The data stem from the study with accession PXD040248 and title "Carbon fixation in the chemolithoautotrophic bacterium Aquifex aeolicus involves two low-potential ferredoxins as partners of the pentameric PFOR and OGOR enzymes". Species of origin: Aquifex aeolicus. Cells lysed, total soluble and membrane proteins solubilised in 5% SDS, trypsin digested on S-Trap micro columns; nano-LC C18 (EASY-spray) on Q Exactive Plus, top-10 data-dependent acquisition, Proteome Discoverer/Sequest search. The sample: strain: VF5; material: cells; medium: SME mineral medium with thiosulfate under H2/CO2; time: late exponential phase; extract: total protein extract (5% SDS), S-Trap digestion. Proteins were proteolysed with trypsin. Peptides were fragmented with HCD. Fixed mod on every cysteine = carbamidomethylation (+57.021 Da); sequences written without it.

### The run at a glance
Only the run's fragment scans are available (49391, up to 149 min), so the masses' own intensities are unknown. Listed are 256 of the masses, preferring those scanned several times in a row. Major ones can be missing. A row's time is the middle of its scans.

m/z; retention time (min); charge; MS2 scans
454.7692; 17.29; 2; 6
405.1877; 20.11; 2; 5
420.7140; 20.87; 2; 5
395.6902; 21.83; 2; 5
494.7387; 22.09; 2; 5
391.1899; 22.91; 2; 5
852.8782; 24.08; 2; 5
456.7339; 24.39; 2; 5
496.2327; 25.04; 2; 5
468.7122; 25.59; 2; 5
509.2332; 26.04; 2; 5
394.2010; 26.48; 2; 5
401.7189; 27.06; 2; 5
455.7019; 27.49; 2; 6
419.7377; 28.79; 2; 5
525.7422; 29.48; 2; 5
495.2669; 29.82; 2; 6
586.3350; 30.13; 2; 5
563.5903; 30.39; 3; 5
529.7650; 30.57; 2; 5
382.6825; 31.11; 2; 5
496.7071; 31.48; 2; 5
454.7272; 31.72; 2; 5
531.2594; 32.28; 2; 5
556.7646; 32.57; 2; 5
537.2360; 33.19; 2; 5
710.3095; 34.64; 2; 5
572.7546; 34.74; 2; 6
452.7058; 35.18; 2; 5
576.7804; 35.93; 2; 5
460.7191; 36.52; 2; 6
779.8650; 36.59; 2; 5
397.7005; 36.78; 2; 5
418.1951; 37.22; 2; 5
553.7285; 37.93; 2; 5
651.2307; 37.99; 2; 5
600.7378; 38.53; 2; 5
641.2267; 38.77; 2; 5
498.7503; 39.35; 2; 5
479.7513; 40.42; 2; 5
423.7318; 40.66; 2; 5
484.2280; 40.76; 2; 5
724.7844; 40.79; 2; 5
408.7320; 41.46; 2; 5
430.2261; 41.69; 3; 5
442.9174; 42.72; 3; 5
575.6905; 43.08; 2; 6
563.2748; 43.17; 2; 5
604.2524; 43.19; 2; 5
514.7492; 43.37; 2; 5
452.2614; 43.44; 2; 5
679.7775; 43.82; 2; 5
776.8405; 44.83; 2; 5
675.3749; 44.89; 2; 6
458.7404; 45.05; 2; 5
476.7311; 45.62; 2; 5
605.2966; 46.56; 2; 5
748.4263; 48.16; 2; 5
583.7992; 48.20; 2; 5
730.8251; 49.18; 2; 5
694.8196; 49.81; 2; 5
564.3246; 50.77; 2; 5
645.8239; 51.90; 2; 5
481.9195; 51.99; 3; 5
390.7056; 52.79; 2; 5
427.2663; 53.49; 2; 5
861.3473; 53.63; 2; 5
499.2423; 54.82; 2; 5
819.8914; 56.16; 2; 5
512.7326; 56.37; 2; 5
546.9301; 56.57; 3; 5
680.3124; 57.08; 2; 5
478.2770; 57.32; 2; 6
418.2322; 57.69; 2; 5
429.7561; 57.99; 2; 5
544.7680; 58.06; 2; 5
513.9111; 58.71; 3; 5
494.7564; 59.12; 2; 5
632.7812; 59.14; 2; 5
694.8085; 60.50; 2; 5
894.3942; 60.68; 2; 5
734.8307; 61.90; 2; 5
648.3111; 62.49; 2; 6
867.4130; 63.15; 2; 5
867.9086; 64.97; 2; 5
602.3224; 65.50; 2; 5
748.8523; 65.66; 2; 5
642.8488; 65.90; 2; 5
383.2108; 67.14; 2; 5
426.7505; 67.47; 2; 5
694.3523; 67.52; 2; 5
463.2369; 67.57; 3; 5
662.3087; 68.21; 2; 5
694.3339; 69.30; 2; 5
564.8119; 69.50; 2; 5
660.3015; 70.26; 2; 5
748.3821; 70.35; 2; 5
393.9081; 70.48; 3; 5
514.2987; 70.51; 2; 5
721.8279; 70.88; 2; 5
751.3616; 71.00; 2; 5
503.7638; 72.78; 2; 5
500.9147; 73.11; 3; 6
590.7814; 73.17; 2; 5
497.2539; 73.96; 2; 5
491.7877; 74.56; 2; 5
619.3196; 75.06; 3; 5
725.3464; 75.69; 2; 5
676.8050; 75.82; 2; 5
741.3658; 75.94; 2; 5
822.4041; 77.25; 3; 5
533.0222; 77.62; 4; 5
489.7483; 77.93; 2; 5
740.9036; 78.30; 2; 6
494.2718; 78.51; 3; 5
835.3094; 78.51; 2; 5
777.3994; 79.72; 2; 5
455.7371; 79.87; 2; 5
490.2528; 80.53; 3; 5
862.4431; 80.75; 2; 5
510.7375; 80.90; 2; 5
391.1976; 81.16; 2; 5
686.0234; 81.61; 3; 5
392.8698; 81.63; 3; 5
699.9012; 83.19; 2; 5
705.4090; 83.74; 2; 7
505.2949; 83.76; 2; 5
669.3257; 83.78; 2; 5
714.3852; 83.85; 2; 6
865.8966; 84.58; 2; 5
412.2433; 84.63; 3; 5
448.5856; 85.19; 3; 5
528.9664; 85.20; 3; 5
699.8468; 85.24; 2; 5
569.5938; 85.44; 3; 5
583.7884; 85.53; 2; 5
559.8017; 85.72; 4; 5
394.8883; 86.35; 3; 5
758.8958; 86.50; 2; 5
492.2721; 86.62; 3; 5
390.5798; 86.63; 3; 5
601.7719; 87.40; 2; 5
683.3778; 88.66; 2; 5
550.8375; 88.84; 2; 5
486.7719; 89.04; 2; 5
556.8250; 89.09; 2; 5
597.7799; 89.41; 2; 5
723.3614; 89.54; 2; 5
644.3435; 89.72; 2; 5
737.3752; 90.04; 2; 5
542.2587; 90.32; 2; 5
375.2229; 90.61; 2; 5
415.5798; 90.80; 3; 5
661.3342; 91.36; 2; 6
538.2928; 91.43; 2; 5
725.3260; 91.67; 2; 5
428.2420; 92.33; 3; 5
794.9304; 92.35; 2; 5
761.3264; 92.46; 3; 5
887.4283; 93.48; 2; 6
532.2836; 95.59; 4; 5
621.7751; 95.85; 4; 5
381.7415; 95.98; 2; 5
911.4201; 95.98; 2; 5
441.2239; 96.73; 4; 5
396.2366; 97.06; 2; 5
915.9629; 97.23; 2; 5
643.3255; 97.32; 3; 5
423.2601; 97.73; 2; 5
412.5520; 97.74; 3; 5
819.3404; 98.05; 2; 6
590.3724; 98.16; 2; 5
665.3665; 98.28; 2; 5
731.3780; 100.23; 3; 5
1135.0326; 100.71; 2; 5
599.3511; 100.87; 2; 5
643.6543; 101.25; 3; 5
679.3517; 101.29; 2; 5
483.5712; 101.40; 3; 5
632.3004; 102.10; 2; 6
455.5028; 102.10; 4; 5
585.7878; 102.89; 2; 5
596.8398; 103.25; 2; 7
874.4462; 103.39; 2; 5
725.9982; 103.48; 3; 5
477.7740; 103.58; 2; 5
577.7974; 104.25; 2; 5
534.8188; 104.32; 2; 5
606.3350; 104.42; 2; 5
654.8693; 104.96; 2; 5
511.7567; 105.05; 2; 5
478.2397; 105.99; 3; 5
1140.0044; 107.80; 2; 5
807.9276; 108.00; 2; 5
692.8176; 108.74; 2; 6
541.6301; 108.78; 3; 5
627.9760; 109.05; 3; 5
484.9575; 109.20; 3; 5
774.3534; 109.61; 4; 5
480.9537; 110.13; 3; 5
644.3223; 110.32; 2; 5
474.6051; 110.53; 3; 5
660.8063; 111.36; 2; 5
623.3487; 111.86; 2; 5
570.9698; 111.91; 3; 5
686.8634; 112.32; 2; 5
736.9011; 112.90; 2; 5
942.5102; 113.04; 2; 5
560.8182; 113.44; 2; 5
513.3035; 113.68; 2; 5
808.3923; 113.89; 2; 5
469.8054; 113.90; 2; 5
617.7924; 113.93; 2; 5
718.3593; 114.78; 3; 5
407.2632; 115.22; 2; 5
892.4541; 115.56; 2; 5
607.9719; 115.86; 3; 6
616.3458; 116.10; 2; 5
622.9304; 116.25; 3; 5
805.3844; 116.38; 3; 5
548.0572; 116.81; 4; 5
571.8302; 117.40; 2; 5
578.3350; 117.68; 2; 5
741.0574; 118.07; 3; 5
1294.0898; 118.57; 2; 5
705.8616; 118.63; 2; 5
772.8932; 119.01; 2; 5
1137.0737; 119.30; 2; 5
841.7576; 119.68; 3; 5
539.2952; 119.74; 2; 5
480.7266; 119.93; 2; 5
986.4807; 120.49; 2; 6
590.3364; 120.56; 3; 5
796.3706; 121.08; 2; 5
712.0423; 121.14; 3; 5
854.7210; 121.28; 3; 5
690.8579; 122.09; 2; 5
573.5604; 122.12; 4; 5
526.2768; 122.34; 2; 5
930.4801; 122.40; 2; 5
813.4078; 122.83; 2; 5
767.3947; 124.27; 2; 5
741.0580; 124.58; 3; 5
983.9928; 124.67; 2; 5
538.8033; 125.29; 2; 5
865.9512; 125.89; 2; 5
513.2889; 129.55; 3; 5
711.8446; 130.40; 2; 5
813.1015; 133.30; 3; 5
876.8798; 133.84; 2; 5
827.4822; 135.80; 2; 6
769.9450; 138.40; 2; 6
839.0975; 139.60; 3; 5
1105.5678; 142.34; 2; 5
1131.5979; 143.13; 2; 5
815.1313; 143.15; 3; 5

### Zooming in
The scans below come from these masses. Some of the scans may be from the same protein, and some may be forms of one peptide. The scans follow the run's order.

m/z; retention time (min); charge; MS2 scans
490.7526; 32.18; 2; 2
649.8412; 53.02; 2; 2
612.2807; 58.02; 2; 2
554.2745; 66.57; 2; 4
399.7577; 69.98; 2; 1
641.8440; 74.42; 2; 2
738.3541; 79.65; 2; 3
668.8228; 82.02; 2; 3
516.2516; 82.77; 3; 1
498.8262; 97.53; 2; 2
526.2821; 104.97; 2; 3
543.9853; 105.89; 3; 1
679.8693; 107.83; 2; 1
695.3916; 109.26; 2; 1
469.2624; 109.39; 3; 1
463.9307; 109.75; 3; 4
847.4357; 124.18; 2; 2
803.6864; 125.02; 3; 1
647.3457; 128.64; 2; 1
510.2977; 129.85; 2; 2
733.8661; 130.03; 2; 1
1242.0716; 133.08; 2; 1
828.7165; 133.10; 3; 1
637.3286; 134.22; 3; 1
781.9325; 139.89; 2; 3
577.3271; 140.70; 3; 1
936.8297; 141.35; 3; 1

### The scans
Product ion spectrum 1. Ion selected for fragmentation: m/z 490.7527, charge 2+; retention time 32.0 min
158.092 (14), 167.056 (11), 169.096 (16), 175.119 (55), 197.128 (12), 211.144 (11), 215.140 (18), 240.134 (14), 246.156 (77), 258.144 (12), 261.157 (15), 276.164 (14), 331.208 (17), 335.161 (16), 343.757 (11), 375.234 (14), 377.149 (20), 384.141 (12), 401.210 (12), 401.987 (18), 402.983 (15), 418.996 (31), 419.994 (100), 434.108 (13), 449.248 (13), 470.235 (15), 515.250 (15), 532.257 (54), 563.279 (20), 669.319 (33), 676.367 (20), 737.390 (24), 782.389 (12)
Candidate peptides: {"TPLHPMER": "95%"}
Source protein: Transcription termination factor Rho (rho, O67031)
Ion assignments:
  158.092 y1-NH3
  175.119 y1
  335.161 y5 2+
  449.248 b4
  532.257 y4
  669.319 y5
  782.389 y6

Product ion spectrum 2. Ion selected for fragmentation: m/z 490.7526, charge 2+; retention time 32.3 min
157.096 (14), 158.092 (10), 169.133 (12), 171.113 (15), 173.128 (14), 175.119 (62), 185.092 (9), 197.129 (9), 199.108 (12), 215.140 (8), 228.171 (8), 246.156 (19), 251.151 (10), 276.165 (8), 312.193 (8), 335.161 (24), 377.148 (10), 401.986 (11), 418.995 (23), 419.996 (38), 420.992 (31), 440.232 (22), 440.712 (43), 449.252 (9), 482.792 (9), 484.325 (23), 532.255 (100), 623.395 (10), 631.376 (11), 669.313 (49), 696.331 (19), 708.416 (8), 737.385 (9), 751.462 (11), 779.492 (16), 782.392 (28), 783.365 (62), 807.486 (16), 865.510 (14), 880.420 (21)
Same precursor as scan 1 and at about the same time. Shared peaks include that scan's b4, y1, y4, y5, y5 2+ and y6.
Candidate peptides: {"TPLHPMER": "99%"}
Source protein: Transcription termination factor Rho (rho, O67031)
Ion assignments:
  158.092 y1-NH3
  171.113 a2
  175.119 y1
  199.108 b2
  251.151 int LH
  312.193 b3
  335.161 y5 2+
  440.232 y7 2+
  449.252 b4
  532.255 y4
  669.313 y5
  782.392 y6

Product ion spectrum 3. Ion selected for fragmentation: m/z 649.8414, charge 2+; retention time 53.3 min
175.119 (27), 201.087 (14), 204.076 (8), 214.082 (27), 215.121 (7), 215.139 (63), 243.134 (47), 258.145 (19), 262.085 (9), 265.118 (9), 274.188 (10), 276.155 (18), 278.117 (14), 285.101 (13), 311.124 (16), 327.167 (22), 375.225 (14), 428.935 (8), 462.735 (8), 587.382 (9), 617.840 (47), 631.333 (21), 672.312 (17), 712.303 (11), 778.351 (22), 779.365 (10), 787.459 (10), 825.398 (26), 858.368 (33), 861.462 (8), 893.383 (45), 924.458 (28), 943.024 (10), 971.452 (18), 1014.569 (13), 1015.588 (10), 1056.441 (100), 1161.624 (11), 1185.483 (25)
Candidate peptides: {"HM(ox)QVAEIVVEK": "99%"}
Source protein: Transcription termination factor Rho (rho, O67031)
Ion assignments:
  258.145 y2-H2O
  276.155 y2
  285.101 b2
  375.225 y3
  462.735 b8 2+
  587.382 y5
  617.840 p-CH4SO 2+
  712.303 b6
  787.459 y7
  825.398 b7
  924.458 b8
  1014.569 y9
  1161.624 y10

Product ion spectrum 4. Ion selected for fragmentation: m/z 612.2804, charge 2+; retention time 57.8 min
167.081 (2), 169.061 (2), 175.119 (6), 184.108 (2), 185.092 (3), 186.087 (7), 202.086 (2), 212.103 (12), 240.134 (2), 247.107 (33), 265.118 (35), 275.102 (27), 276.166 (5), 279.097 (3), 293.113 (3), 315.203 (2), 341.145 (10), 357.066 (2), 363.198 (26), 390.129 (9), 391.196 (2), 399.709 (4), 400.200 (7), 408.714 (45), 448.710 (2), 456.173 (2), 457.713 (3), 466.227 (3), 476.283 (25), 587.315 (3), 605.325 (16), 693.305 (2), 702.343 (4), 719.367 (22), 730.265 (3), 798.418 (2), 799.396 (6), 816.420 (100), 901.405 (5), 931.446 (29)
Candidate peptides: {"EYDPNELSTR": "99%"}
Source protein: Transcription termination factor Rho (rho, O67031)
Ion assignments:
  175.119 y1
  184.108 int PN-CO
  212.103 int PN
  265.118 a2
  275.102 b2-H2O
  276.166 y2
  279.097 int YD
  293.113 b2
  341.145 int PNE
  363.198 y3
  390.129 b3-H2O
  399.709 y7-H2O 2+
  400.200 y7-NH3 2+
  408.714 y7 2+
  456.173 int DPNE
  457.713 y8-NH3 2+
  466.227 y8 2+
  476.283 y4
  587.315 y5-H2O
  605.325 y5
  702.343 y6-NH3
  719.367 y6
  730.265 b6-H2O
  799.396 y7-NH3
  816.420 y7
  931.446 y8

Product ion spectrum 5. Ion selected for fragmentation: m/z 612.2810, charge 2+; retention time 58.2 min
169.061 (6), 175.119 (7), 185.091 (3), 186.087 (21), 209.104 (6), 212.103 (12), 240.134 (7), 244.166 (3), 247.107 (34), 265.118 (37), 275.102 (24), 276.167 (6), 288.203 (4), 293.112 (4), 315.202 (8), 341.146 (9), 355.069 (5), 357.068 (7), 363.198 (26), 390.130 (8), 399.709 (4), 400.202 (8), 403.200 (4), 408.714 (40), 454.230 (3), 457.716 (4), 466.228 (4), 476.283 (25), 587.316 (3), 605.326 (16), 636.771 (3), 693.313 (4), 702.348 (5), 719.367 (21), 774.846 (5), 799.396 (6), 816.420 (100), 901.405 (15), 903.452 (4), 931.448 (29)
The same precursor as scan 4 and at about the same time. Recurring here: that scan's y3, y4, y5, y6, y7, y7 2+, y8 and y8 2+.
Candidate peptides: {"EYDPNELSTR": "99%"}
Source protein: Transcription termination factor Rho (rho, O67031)
Ion assignments:
  175.119 y1
  212.103 int PN
  265.118 a2
  275.102 b2-H2O
  276.167 y2
  293.112 b2
  341.146 int PNE
  363.198 y3
  390.130 b3-H2O
  399.709 y7-H2O 2+
  400.202 y7-NH3 2+
  408.714 y7 2+
  454.230 int PNEL
  457.716 y8-NH3 2+
  466.228 y8 2+
  476.283 y4
  587.316 y5-H2O
  605.326 y5
  702.348 y6-NH3
  719.367 y6
  799.396 y7-NH3
  816.420 y7
  931.448 y8

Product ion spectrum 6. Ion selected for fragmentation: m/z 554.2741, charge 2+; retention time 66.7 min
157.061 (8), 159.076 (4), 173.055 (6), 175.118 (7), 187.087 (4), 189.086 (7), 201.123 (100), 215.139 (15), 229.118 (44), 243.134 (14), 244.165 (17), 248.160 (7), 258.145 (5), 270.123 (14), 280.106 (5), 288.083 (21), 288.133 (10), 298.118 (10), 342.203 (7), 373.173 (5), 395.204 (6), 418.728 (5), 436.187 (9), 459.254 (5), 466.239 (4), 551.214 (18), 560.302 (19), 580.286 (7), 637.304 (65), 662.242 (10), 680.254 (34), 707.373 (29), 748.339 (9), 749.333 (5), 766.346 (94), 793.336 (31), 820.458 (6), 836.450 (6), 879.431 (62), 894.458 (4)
Candidate peptides: unidentified

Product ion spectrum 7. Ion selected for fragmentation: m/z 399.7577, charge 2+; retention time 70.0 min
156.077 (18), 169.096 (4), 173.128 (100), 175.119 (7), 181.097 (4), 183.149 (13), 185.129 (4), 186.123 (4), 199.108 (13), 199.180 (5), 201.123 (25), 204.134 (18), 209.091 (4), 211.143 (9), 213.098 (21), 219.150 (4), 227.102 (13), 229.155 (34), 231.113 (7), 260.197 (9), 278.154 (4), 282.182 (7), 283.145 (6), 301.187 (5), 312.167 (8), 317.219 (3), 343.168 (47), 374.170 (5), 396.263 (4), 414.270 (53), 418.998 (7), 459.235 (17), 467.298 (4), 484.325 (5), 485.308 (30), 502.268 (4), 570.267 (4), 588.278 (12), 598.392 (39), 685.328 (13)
Candidate peptides: {"SLIAPIGK": "99%"}
Source protein: Transcription termination factor Rho (rho, O67031)
Ion assignments:
  169.096 int AP
  173.128 a2
  183.149 int PI-CO
  185.129 int IA
  186.123 y2-H2O
  201.123 b2
  204.134 y2
  211.143 int PI
  282.182 int IAP
  317.219 y3
  396.263 y4-H2O
  414.270 y4
  485.308 y5
  598.392 y6

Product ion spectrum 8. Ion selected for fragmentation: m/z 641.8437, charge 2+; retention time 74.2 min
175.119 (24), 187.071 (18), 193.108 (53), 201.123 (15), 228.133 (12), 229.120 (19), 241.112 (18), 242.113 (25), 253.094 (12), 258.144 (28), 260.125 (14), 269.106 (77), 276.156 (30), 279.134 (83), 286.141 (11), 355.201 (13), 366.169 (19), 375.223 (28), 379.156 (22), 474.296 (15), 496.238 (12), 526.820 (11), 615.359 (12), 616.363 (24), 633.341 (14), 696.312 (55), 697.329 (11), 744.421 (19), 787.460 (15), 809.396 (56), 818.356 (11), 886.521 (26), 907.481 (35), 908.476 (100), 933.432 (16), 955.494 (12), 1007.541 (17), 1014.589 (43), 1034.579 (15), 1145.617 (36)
Relative to scan 3, this peptide measures about 16.00 Da lighter. Shared peaks include that scan's y2, y3, y7 and y9. Moved by the same mass: scan 3's b2 to 269.106, b6 to 696.312, b7 to 809.396, b8 to 908.476, y10 to 1145.617.
Candidate peptides: {"HMQVAEIVVEK": "99%"}
Source protein: Transcription termination factor Rho (rho, O67031)
Ion assignments:
  201.123 int VE-CO
  228.133 int QV
  229.120 int VE
  241.112 a2
  258.144 y2-H2O
  269.106 b2
  276.156 y2
  375.223 y3
  379.156 b3-H2O
  474.296 y4
  496.238 b4
  633.341 p-NH3 2+
  696.312 b6
  787.460 y7
  809.396 b7
  886.521 y8
  908.476 b8
  1007.541 b9
  1014.589 y9
  1145.617 y10

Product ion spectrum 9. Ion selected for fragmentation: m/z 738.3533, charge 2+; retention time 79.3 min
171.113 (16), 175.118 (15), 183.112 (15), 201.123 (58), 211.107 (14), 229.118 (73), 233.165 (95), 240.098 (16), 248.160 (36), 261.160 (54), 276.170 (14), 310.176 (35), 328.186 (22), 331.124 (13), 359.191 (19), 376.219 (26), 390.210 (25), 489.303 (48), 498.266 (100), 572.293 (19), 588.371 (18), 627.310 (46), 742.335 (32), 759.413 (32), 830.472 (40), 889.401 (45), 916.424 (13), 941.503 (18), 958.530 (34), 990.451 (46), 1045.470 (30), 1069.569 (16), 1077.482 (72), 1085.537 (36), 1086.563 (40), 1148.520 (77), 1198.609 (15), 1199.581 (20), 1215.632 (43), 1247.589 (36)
Candidate peptides: {"EVVASTFDEPPER": "99%"}
Source protein: Transcription termination factor Rho (rho, O67031)
Ion assignments:
  171.113 int VA
  175.118 y1
  201.123 a2
  211.107 b2-H2O
  229.118 b2
  310.176 b3-H2O
  328.186 b3
  359.191 int VAST
  498.266 y4
  627.310 y5
  742.335 y6
  889.401 y7
  990.451 y8
  1077.482 y9
  1148.520 y10
  1247.589 y11

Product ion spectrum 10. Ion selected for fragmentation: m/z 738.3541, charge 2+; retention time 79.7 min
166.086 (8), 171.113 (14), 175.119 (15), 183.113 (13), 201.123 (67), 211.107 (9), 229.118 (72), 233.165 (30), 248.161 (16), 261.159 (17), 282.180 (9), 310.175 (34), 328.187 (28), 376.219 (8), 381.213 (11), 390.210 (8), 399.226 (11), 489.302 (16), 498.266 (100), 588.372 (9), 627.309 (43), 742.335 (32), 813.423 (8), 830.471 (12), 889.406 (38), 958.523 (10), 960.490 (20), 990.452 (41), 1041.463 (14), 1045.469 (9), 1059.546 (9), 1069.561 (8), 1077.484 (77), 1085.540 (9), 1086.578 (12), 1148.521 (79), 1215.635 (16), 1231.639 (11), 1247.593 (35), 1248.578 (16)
The same precursor as scan 9 and at about the same time. Recurring here: that scan's y4, y5, y6, y7, y8, y9, y10 and y11.
Candidate peptides: {"EVVASTFDEPPER": "99%"}
Source protein: Transcription termination factor Rho (rho, O67031)
Ion assignments:
  171.113 int VA
  175.119 y1
  201.123 a2
  211.107 b2-H2O
  229.118 b2
  310.175 b3-H2O
  328.187 b3
  381.213 b4-H2O
  399.226 b4
  498.266 y4
  627.309 y5
  742.335 y6
  889.406 y7
  990.452 y8
  1077.484 y9
  1148.521 y10
  1247.593 y11

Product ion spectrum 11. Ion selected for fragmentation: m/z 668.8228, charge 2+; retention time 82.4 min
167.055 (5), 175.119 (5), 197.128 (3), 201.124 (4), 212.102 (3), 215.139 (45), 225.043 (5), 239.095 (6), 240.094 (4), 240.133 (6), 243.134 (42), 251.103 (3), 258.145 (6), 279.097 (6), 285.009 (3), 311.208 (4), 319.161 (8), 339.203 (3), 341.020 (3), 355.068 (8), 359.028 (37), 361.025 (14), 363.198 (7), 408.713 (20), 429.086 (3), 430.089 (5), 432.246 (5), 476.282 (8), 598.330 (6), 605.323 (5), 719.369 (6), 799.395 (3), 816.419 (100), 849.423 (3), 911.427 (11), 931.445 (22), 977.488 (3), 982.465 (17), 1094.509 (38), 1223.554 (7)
Compared with scan 5, the neutral mass is about 113.08 Da heavier. Shared peaks include that scan's y1, y3, y4, y5, y6, y7, y7 2+ and y8.
Candidate peptides: {"LEYDPNELSTR": "99%"}
Source protein: Transcription termination factor Rho (rho, O67031)
Ion assignments:
  175.119 y1
  201.124 int LS
  212.102 int PN
  215.139 a2
  243.134 b2
  251.103 int YD-CO
  279.097 int YD
  363.198 y3
  408.713 y7 2+
  476.282 y4
  605.323 y5
  719.369 y6
  799.395 y7-NH3
  816.419 y7
  931.445 y8
  1094.509 y9
  1223.554 y10

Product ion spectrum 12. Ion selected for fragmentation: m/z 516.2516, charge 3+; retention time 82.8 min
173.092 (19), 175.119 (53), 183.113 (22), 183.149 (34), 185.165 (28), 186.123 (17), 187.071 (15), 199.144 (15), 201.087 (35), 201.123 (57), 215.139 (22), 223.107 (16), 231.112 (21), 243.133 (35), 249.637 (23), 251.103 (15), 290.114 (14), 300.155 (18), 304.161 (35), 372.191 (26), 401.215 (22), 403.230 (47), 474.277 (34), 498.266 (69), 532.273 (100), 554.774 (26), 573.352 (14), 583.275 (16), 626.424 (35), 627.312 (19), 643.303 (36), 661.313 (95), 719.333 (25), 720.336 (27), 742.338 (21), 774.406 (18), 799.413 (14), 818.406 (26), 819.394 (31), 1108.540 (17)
Against scan 10, this peptide measures about 71.04 Da heavier. Shared peaks include that scan's y1, y4, y5 and y6. Shifted by that mass: that scan's b2 to 300.155 (b3 here).
Candidate peptides: {"AEVVASTFDEPPER": "99%"}
Source protein: Transcription termination factor Rho (rho, O67031)
Ion assignments:
  173.092 a2
  175.119 y1
  201.087 b2
  249.637 y4 2+
  300.155 b3
  304.161 y2
  401.215 y3
  498.266 y4
  627.312 y5
  742.338 y6

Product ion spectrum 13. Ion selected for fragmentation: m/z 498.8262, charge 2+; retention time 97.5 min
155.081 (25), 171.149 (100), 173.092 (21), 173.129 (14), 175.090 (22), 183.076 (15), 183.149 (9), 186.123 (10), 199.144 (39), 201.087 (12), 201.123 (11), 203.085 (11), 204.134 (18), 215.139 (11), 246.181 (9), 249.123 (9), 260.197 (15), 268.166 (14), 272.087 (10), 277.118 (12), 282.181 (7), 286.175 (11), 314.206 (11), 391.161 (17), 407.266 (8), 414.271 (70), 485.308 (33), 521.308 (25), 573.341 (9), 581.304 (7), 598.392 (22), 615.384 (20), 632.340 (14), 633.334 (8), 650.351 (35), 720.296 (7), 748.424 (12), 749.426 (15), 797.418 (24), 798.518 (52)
Compared with scan 7, the neutral mass is about 198.14 Da heavier. The peaks in common include that scan's y2, y4, y5 and y6.
Candidate peptides: {"VVSLIAPIGK": "99%"}
Source protein: Transcription termination factor Rho (rho, O67031)
Ion assignments:
  171.149 a2
  173.129 int SL-CO
  186.123 y2-H2O
  199.144 b2
  201.123 int SL
  204.134 y2
  268.166 b3-H2O
  282.181 int IAP
  286.175 b3
  314.206 int SLI
  414.271 y4
  485.308 y5
  598.392 y6

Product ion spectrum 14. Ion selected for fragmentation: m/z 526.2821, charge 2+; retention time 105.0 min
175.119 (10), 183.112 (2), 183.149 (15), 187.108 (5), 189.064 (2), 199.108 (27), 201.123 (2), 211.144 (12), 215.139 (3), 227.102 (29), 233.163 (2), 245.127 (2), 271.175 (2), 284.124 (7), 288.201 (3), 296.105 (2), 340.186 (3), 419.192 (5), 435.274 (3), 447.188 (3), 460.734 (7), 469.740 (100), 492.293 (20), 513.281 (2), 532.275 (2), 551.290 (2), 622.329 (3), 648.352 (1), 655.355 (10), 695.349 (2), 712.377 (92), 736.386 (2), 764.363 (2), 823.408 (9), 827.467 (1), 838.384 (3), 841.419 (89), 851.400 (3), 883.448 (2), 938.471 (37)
Candidate peptides: {"LPEGYGFLR": "99%"}
Source protein: Transcription termination factor Rho (rho, O67031)
Ion assignments:
  175.119 y1
  183.149 a2
  199.108 int PE-CO
  211.144 b2
  227.102 int PE
  271.175 y2-NH3
  284.124 int PEG
  288.201 y2
  340.186 b3
  435.274 y3
  447.188 int PEGY
  460.734 y8-H2O 2+
  469.740 y8 2+
  492.293 y4
  655.355 y5
  695.349 y6-NH3
  712.377 y6
  764.363 b7
  823.408 y7-H2O
  841.419 y7
  938.471 y8

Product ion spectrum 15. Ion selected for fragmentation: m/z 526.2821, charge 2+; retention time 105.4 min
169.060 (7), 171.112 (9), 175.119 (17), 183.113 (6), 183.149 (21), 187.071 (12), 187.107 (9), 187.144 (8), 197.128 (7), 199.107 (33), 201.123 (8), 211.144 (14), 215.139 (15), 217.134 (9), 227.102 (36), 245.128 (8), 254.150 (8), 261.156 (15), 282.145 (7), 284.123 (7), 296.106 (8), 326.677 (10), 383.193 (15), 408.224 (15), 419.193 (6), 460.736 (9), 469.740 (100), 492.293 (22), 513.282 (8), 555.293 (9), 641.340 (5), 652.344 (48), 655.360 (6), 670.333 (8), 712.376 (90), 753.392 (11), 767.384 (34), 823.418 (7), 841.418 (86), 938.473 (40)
The same precursor as scan 14 and at about the same time. Recurring here: that scan's b2, y1, y4, y5, y6, y7, y8 and y8 2+.
Candidate peptides: {"LPEGYGFLR": "99%"}
Source protein: Transcription termination factor Rho (rho, O67031)
Ion assignments:
  169.060 int EG-H2O
  175.119 y1
  183.149 a2
  187.071 int EG
  199.107 int PE-CO
  211.144 b2
  227.102 int PE
  284.123 int PEG
  460.736 y8-H2O 2+
  469.740 y8 2+
  492.293 y4
  655.360 y5
  712.376 y6
  823.418 y7-H2O
  841.418 y7
  938.473 y8

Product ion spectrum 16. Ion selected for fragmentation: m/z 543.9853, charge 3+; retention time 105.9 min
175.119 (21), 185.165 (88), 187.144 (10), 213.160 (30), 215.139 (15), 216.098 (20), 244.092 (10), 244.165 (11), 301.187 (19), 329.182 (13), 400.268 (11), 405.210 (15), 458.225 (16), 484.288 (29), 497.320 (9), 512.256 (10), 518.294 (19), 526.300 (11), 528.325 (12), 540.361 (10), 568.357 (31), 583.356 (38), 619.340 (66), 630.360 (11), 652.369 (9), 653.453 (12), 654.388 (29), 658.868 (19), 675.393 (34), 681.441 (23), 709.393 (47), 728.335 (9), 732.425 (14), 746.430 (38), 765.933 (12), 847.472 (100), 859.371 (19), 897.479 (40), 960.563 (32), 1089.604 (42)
Candidate peptides: {"VLTGGIEITAFQRPK": "90%"}
Source protein: Transcription termination factor Rho (rho, O67031)
Ion assignments:
  185.165 a2
  187.144 int LT-CO
  213.160 b2
  215.139 int LT
  216.098 int TGG
  244.165 y2
  329.182 int LTGG
  400.268 y3
  528.325 y4
  630.360 y11 2+
  652.369 b7-H2O
  658.868 y12 2+
  675.393 y5
  709.393 y13 2+
  746.430 y6
  765.933 y14 2+
  847.472 y7
  960.563 y8
  1089.604 y9

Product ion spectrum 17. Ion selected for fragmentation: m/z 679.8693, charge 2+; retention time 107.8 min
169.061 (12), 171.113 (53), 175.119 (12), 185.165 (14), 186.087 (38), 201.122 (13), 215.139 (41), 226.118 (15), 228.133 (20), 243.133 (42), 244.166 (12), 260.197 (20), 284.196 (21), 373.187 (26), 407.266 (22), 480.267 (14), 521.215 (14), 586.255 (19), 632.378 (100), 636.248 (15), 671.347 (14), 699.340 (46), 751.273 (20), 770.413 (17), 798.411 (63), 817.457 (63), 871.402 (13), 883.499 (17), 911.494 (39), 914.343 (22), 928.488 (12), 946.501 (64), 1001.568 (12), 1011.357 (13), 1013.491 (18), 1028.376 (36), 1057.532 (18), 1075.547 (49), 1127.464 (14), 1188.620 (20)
Candidate peptides: {"GILEEGQPQFIK": "99%"}
Source protein: Cytoplasmic axial filament protein (cafA, O67311)
Ion assignments:
  171.113 b2
  186.087 int GQ
  215.139 int LE-CO
  226.118 int QP
  243.133 int LE
  260.197 y2
  284.196 b3
  373.187 int PQF
  407.266 y3
  632.378 y5
  817.457 y7
  928.488 y8-H2O
  946.501 y8
  1057.532 y9-H2O
  1075.547 y9
  1188.620 y10

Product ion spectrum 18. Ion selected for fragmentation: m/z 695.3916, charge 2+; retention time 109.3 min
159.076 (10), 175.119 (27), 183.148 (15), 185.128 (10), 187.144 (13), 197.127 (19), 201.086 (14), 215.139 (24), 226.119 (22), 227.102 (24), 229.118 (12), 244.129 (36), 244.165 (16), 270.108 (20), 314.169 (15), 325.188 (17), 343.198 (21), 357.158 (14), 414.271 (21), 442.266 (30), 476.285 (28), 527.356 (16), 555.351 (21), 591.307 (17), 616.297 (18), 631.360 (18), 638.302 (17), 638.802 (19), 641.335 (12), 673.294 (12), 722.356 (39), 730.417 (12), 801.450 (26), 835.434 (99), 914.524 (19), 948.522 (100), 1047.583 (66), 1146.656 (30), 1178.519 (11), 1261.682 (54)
Candidate peptides: {"KDVVILMDSLTR": "99%"}
Source protein: Transcription termination factor Rho (rho, O67031)
Ion assignments:
  175.119 y1
  187.144 int LT-CO
  197.127 int LT-H2O
  215.139 int LT
  226.119 b2-H2O
  227.102 b2-NH3
  244.129 b2
  314.169 int DVV
  325.188 b3-H2O
  343.198 b3
  414.271 a4
  442.266 b4
  476.285 y4
  527.356 a5
  555.351 b5
  591.307 y5
  722.356 y6
  835.434 y7
  948.522 y8
  1047.583 y9
  1146.656 y10
  1261.682 y11

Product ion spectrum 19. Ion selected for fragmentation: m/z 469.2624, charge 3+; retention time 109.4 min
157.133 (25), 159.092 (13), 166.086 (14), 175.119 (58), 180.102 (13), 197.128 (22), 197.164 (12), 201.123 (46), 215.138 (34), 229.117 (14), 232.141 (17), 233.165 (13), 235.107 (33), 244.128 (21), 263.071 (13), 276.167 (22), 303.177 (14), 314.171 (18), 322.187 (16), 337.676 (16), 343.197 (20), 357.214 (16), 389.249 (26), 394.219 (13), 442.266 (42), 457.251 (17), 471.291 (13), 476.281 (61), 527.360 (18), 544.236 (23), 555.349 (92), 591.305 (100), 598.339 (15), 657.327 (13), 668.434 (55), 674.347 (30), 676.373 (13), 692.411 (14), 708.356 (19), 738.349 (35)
Relative to scan 18, the neutral mass is about 16.00 Da heavier. The peaks in common include scan 18's b2, b3, b4, b5, y1, y4 and y5. Moved by the same mass: scan 18's y6 to 738.349.
Candidate peptides: {"KDVVILM(ox)DSLTR": "99%"}
Source protein: Transcription termination factor Rho (rho, O67031)
Ion assignments:
  175.119 y1
  197.128 int LT-H2O
  201.123 int SL
  215.138 int LT
  244.128 b2
  263.071 int M(ox)D
  276.167 y2
  314.171 int DVV
  343.197 b3
  389.249 y3
  442.266 b4
  476.281 y4
  555.349 b5
  591.305 y5
  668.434 b6
  674.347 y6-CH4SO
  738.349 y6

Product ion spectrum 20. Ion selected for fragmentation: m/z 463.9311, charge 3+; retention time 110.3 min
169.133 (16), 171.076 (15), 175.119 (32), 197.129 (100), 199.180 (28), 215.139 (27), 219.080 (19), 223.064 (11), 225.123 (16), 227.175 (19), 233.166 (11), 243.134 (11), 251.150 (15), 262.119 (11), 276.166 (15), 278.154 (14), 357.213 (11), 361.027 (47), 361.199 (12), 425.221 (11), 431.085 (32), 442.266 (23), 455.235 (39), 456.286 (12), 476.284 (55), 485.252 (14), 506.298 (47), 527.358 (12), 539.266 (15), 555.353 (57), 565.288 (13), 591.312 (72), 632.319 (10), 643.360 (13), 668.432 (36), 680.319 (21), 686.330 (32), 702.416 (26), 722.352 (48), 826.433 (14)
Same neutral mass as scan 18, at another charge. Recurring here: scan 18's b4, b5, y1, y4, y5 and y6.
Candidate peptides: {"KDVVILMDSLTR": "99%"}
Source protein: Transcription termination factor Rho (rho, O67031)
Ion assignments:
  175.119 y1
  276.166 y2
  442.266 b4
  476.284 y4
  527.358 a5
  555.353 b5
  591.312 y5
  668.432 b6
  722.352 y6

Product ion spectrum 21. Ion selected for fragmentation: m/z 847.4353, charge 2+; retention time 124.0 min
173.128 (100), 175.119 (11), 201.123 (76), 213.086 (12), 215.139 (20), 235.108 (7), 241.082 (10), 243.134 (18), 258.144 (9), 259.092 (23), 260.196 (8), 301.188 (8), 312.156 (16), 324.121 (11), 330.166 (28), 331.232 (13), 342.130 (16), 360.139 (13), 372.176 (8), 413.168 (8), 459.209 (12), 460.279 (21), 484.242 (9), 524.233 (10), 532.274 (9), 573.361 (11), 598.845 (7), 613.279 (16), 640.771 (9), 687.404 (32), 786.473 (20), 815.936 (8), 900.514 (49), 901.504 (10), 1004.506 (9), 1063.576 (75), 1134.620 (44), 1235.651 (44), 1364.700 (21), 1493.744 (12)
Candidate peptides: {"SLEETAYNVNLEALK": "99%"}
Source protein: Cytoplasmic axial filament protein (cafA, O67311)
Ion assignments:
  173.128 a2
  201.123 b2
  215.139 int LE-CO
  235.108 int AY
  241.082 int EE-H2O
  243.134 int LE
  259.092 int EE
  260.196 y2
  312.156 b3-H2O
  330.166 b3
  331.232 y3
  342.130 int EET-H2O
  360.139 int EET
  372.176 int LEE
  459.209 b4
  460.279 y4
  573.361 y5
  613.279 b6-H2O
  687.404 y6
  786.473 y7
  900.514 y8
  1063.576 y9
  1134.620 y10
  1235.651 y11
  1364.700 y12
  1493.744 y13

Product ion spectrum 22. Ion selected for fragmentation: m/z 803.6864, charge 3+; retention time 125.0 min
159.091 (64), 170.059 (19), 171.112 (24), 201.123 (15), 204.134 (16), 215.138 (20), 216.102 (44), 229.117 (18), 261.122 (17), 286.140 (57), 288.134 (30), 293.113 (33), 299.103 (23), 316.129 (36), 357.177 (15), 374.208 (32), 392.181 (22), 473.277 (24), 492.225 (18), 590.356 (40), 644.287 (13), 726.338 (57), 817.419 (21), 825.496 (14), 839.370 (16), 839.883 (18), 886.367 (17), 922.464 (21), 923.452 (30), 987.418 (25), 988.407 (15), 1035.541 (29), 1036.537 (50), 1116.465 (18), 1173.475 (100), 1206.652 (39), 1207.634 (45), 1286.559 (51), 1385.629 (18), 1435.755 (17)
Candidate peptides: {"WESESIYEVIGETCPHCQGK": "99%"}
Source protein: Cytoplasmic axial filament protein (cafA, O67311)
Ion assignments:
  159.091 Imm-W
  204.134 y2
  288.134 a2
  316.129 b2
  392.181 int YEV
  492.225 y4
  726.338 y6
  839.370 y14 2+
  886.367 y7
  987.418 y8
  1116.465 y9
  1173.475 y10
  1286.559 y11
  1385.629 y12

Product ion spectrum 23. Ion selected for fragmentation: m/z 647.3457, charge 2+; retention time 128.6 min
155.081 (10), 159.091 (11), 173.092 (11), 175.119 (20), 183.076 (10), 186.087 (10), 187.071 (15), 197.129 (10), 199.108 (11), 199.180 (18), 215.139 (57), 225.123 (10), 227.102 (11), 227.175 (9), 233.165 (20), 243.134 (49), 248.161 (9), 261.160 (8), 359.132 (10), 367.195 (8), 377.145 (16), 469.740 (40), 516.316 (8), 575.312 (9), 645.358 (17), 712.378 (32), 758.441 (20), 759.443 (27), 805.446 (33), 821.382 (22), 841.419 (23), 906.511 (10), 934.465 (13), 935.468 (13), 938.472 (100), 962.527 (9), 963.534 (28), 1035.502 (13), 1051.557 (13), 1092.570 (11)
Against scan 14, this peptide measures about 242.13 Da heavier. Shared peaks include that scan's y1, y6, y7, y8 and y8 2+.
Candidate peptides: {"EILPEGYGFLR": "99%"}
Source protein: Transcription termination factor Rho (rho, O67031)
Ion assignments:
  175.119 y1
  187.071 int EG
  199.108 int PE-CO
  199.180 int IL-CO
  215.139 a2
  225.123 b2-H2O
  227.102 int PE
  227.175 int IL
  233.165 int FL-CO
  243.134 b2
  261.160 int FL
  469.740 y8 2+
  712.378 y6
  841.419 y7
  938.472 y8
  1051.557 y9

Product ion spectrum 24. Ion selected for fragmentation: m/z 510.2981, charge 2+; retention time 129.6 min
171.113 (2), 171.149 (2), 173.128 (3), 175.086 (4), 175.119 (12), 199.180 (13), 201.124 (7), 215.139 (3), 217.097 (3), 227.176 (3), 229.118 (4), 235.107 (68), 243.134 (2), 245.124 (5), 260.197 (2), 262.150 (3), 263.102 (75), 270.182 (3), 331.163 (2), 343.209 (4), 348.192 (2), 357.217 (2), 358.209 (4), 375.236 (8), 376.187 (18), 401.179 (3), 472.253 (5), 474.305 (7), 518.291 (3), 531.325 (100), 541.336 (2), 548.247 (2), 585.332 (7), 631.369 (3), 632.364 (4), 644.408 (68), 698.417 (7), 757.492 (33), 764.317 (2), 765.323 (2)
Candidate peptides: {"DFLIGVISR": "99%"}
Source protein: Uncharacterized protein aq_1822 (aq_1822, O67683)
Ion assignments:
  171.113 int IG
  173.128 int IS-CO
  175.119 y1
  199.180 int LI-CO
  201.124 int IS
  227.176 int LI
  235.107 a2
  245.124 y2-NH3
  262.150 y2
  263.102 b2
  270.182 int IGV
  348.192 a3
  358.209 y3-NH3
  375.236 y3
  376.187 b3
  474.305 y4
  531.325 y5
  644.408 y6
  757.492 y7

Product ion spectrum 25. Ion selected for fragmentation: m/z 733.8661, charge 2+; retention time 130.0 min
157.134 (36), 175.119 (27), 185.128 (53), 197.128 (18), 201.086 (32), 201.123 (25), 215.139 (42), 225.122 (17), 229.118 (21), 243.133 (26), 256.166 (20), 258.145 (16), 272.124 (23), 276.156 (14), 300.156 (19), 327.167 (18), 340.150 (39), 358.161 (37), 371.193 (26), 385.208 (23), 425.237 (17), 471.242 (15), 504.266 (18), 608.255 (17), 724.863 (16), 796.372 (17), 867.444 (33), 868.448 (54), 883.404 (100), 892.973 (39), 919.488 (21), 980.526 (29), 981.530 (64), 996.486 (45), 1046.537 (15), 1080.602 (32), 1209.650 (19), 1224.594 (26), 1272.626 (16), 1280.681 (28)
Candidate peptides: {"ELDLISYELDEK": "99%"}
Source protein: Uncharacterized protein aq_1822 (aq_1822, O67683)
Ion assignments:
  215.139 a2
  225.122 b2-H2O
  243.133 b2
  258.145 y2-H2O
  276.156 y2
  340.150 b3-H2O
  358.161 b3
  471.242 b4
  504.266 y4
  724.863 p-H2O 2+
  796.372 y6
  883.404 y7
  996.486 y8
  1224.594 y10

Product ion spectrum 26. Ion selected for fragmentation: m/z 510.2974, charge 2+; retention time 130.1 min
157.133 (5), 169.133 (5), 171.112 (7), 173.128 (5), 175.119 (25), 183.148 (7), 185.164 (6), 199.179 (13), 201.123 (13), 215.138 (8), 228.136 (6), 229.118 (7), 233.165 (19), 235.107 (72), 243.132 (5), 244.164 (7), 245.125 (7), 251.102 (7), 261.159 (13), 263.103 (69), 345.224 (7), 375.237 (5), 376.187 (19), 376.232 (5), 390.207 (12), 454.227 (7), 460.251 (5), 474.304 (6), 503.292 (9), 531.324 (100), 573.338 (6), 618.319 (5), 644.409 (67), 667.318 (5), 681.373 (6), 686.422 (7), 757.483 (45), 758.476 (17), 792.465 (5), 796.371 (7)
Same precursor as scan 24 and at about the same time. Shared peaks include scan 24's b2, b3, y1, y3, y4, y5 and y6.
Candidate peptides: {"DFLIGVISR": "99%"}
Source protein: Uncharacterized protein aq_1822 (aq_1822, O67683)
Ion assignments:
  171.112 int IG
  173.128 int IS-CO
  175.119 y1
  201.123 int IS
  233.165 int FL-CO
  235.107 a2
  245.125 y2-NH3
  261.159 int FL
  263.103 b2
  375.237 y3
  376.187 b3
  474.304 y4
  531.324 y5
  644.409 y6

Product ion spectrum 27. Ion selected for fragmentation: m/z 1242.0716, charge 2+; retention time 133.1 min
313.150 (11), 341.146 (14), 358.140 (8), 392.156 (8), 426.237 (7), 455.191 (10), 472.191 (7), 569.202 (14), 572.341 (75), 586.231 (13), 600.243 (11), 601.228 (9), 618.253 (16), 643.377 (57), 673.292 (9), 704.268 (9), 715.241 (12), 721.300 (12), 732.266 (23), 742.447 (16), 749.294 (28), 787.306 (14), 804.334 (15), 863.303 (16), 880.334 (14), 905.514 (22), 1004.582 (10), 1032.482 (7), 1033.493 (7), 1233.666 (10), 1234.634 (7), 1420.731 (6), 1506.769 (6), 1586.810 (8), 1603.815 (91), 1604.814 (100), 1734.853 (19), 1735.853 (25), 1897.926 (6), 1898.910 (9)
Candidate peptides: {"MPENNYMPSWNDVYVAPSQIK": "99%"}
Source protein: Transcription termination factor Rho (rho, O67031)
Ion assignments:
  313.150 int PSQ
  341.146 int PEN
  358.140 b3
  392.156 int NNY
  426.237 int PSQI
  455.191 int PENN
  472.191 b4
  569.202 b5-NH3
  572.341 y5
  586.231 b5
  600.243 int PSWND
  618.253 int PENNY
  643.377 y6
  721.300 a6
  732.266 b6-NH3
  742.447 y7
  749.294 b6
  863.303 b7-NH3
  880.334 b7
  905.514 y8
  1004.582 y9
  1233.666 y11
  1506.769 y13
  1586.810 y14-NH3
  1603.815 y14
  1604.814 y14 13C
  1734.853 y15
  1735.853 y15 13C
  1897.926 y16

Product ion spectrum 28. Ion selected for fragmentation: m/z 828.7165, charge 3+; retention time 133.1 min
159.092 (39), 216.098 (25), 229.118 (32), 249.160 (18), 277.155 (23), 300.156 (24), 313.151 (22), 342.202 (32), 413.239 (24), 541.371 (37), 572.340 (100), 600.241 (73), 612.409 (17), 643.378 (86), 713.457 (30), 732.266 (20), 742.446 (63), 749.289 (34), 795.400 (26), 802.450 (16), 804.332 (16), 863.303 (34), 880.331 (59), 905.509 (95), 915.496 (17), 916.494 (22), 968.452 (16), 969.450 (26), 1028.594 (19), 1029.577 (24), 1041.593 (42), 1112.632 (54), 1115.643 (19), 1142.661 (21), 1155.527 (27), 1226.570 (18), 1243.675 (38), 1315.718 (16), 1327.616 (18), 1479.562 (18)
Candidate peptides: {"MPENNYMPSWNDVYVAPSQIK picked at isotope +1": "90%"}
Source protein: Transcription termination factor Rho (rho, O67031)
Ion assignments:
  159.092 Imm-W
  216.098 int SQ
  313.151 int PSQ
  572.340 y5
  600.241 int PSWND
  643.378 y6
  732.266 b6-NH3
  742.446 y7
  749.289 b6
  863.303 b7-NH3
  880.331 b7
  905.509 y8
  1479.562 b12

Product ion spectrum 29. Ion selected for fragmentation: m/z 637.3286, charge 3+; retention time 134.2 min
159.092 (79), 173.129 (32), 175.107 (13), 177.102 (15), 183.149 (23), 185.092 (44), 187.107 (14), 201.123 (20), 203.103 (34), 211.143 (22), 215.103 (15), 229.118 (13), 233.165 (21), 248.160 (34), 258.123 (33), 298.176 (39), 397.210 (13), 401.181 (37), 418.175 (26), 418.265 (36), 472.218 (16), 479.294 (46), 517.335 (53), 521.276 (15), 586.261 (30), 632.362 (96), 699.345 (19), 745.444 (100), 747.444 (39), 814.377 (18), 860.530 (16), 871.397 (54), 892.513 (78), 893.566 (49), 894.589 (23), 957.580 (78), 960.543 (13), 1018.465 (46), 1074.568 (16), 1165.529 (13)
Candidate peptides: {"KECPALDGFFLDVGLTK": "99%"}
Source protein: Cytoplasmic axial filament protein (cafA, O67311)
Ion assignments:
  187.107 int DV-CO
  201.123 y4-NH3 2+
  215.103 int DV
  229.118 int LD
  248.160 y2
  397.210 int PALD
  418.175 b3
  418.265 y4
  517.335 y5
  586.261 b5
  632.362 y6
  699.345 b6
  745.444 y7
  814.377 b7
  871.397 b8
  892.513 y8
  1018.465 b9
  1165.529 b10
Probable co-eluting peptide: TTIPLLINIM(ox)K/2 at m/z 636.88, with b2 203.103, y4 521.276, y6 747.444, y7 860.530, y8 957.580

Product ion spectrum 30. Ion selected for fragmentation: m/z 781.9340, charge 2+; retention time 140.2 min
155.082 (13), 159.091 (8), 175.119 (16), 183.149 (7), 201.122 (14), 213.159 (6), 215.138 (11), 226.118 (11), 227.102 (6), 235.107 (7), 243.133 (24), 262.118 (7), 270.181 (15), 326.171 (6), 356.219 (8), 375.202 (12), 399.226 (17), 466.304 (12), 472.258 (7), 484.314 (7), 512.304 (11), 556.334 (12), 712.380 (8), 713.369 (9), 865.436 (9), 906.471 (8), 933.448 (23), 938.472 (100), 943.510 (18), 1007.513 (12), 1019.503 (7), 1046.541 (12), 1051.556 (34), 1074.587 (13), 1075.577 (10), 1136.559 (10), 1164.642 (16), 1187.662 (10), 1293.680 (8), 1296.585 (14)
Compared with scan 23, the neutral mass is about 269.18 Da heavier. Recurring here: that scan's y1, y6, y8 and y9. Shifted by that mass: scan 23's b2 to 512.304 (b5 here).
Candidate peptides: {"GVLEILPEGYGFLR": "90%"}
Source protein: Transcription termination factor Rho (rho, O67031)
Ion assignments:
  175.119 y1
  213.159 int VL
  215.138 int LE-CO
  227.102 int PE
  243.133 int LE
  270.181 b3
  356.219 int LEI
  399.226 b4
  484.314 a5
  512.304 b5
  712.380 y6
  938.472 y8
  1051.556 y9
  1164.642 y10
  1293.680 y11

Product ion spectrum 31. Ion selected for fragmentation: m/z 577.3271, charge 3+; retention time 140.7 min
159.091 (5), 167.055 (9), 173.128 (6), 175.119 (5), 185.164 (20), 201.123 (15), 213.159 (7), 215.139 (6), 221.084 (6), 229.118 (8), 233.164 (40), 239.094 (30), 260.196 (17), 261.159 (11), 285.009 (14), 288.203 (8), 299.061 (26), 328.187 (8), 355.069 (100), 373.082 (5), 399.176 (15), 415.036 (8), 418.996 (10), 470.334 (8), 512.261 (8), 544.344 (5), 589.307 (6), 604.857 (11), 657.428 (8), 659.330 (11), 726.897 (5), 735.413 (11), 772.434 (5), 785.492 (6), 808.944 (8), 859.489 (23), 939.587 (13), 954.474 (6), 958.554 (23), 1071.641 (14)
Candidate peptides: {"LFFNHLVSDLNAVLK": "99%"}
Source protein: Uncharacterized protein aq_1822 (aq_1822, O67683)
Ion assignments:
  233.164 a2
  260.196 y2
  261.159 b2
  399.176 int FNH
  512.261 int FNHL
  544.344 y5
  604.857 y11 2+
  657.428 y6
  659.330 b5
  735.413 y13 2+
  808.944 y14 2+
  859.489 y8
  958.554 y9
  1071.641 y10

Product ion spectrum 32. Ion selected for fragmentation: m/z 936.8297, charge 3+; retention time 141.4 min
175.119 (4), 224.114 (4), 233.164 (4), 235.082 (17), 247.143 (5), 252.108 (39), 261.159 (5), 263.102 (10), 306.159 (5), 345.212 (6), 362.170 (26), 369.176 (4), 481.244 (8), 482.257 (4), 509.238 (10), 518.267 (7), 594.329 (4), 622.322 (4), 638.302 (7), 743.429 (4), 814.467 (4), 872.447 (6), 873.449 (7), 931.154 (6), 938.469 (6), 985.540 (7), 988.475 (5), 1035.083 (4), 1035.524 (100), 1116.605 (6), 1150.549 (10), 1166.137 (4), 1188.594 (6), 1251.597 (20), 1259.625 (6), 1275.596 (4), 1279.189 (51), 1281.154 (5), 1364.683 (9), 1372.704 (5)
Candidate peptides: {"NHPEVYLIILLIDERPEEVTEMR": "90%"}
Source protein: Transcription termination factor Rho (rho, O67031)
Ion assignments:
  175.119 y1
  224.114 a2
  235.082 b2-NH3
  252.108 b2
  306.159 y2
  638.302 y10 2+
  931.154 p-NH3 3+
  1035.083 y17 2+
  1116.605 y18 2+
  1166.137 y19 2+
  1275.596 y10
  1279.189 y21 2+
Probable co-eluting peptide: FDVFITDPPETFAAFR/2 at m/z 936.96, with b2 263.102, b3 362.170, b4 509.238, b5 622.322, y8 938.469, y9 1035.524, y10 1150.549, y11 1251.597, y12 1364.683

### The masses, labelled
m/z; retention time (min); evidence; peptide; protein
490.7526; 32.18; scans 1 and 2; TPLHPMER; rho
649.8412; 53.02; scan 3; HM(ox)QVAEIVVEK; rho
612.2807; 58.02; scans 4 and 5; EYDPNELSTR; rho
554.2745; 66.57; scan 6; unknown; -
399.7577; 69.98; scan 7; SLIAPIGK; rho
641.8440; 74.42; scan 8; HMQVAEIVVEK; rho
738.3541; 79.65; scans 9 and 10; EVVASTFDEPPER; rho
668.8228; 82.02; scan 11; LEYDPNELSTR; rho
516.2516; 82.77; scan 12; AEVVASTFDEPPER; rho
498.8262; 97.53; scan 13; VVSLIAPIGK; rho
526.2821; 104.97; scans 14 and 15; LPEGYGFLR; rho
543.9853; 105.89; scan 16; VLTGGIEITAFQRPK; rho
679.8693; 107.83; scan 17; GILEEGQPQFIK; cafA
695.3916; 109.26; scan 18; KDVVILMDSLTR; rho
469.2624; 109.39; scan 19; KDVVILM(ox)DSLTR; rho
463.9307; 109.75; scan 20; KDVVILMDSLTR; rho
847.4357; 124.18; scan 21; SLEETAYNVNLEALK; cafA
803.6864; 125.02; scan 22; WESESIYEVIGETCPHCQGK; cafA
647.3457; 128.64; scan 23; EILPEGYGFLR; rho
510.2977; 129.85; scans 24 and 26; DFLIGVISR; aq_1822
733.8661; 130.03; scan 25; ELDLISYELDEK; aq_1822
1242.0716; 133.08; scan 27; MPENNYMPSWNDVYVAPSQIK; rho
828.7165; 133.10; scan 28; MPENNYMPSWNDVYVAPSQIK picked at isotope +1; rho
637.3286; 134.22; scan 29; KECPALDGFFLDVGLTK; cafA
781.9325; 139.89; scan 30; GVLEILPEGYGFLR; rho
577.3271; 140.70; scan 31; LFFNHLVSDLNAVLK; aq_1822
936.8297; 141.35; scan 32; NHPEVYLIILLIDERPEEVTEMR; rho

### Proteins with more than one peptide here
- Scans 1, 2, 3, 4, 5, 7, 8, 9, 10, 11, 12, 13, 14, 15, 16, 18, 19, 20, 23, 27, 28, 30 and 32: 15 peptides of Transcription termination factor Rho (rho, O67031). These scans cover residues 70-104, 156-163, 166-186, 214-236, 243-267, 276-287 and 302-316 of its 436 residues.
- Scans 17, 21, 22 and 29: 4 peptides of Cytoplasmic axial filament protein (cafA, O67311). These scans cover residues 50-66, 188-199, 291-305 and 368-387 of its 458 residues.
- Scans 24, 25, 26 and 31: 3 peptides of Uncharacterized protein aq_1822 (aq_1822, O67683). These scans cover residues 2-13, 103-111 and 121-135 of its 162 residues.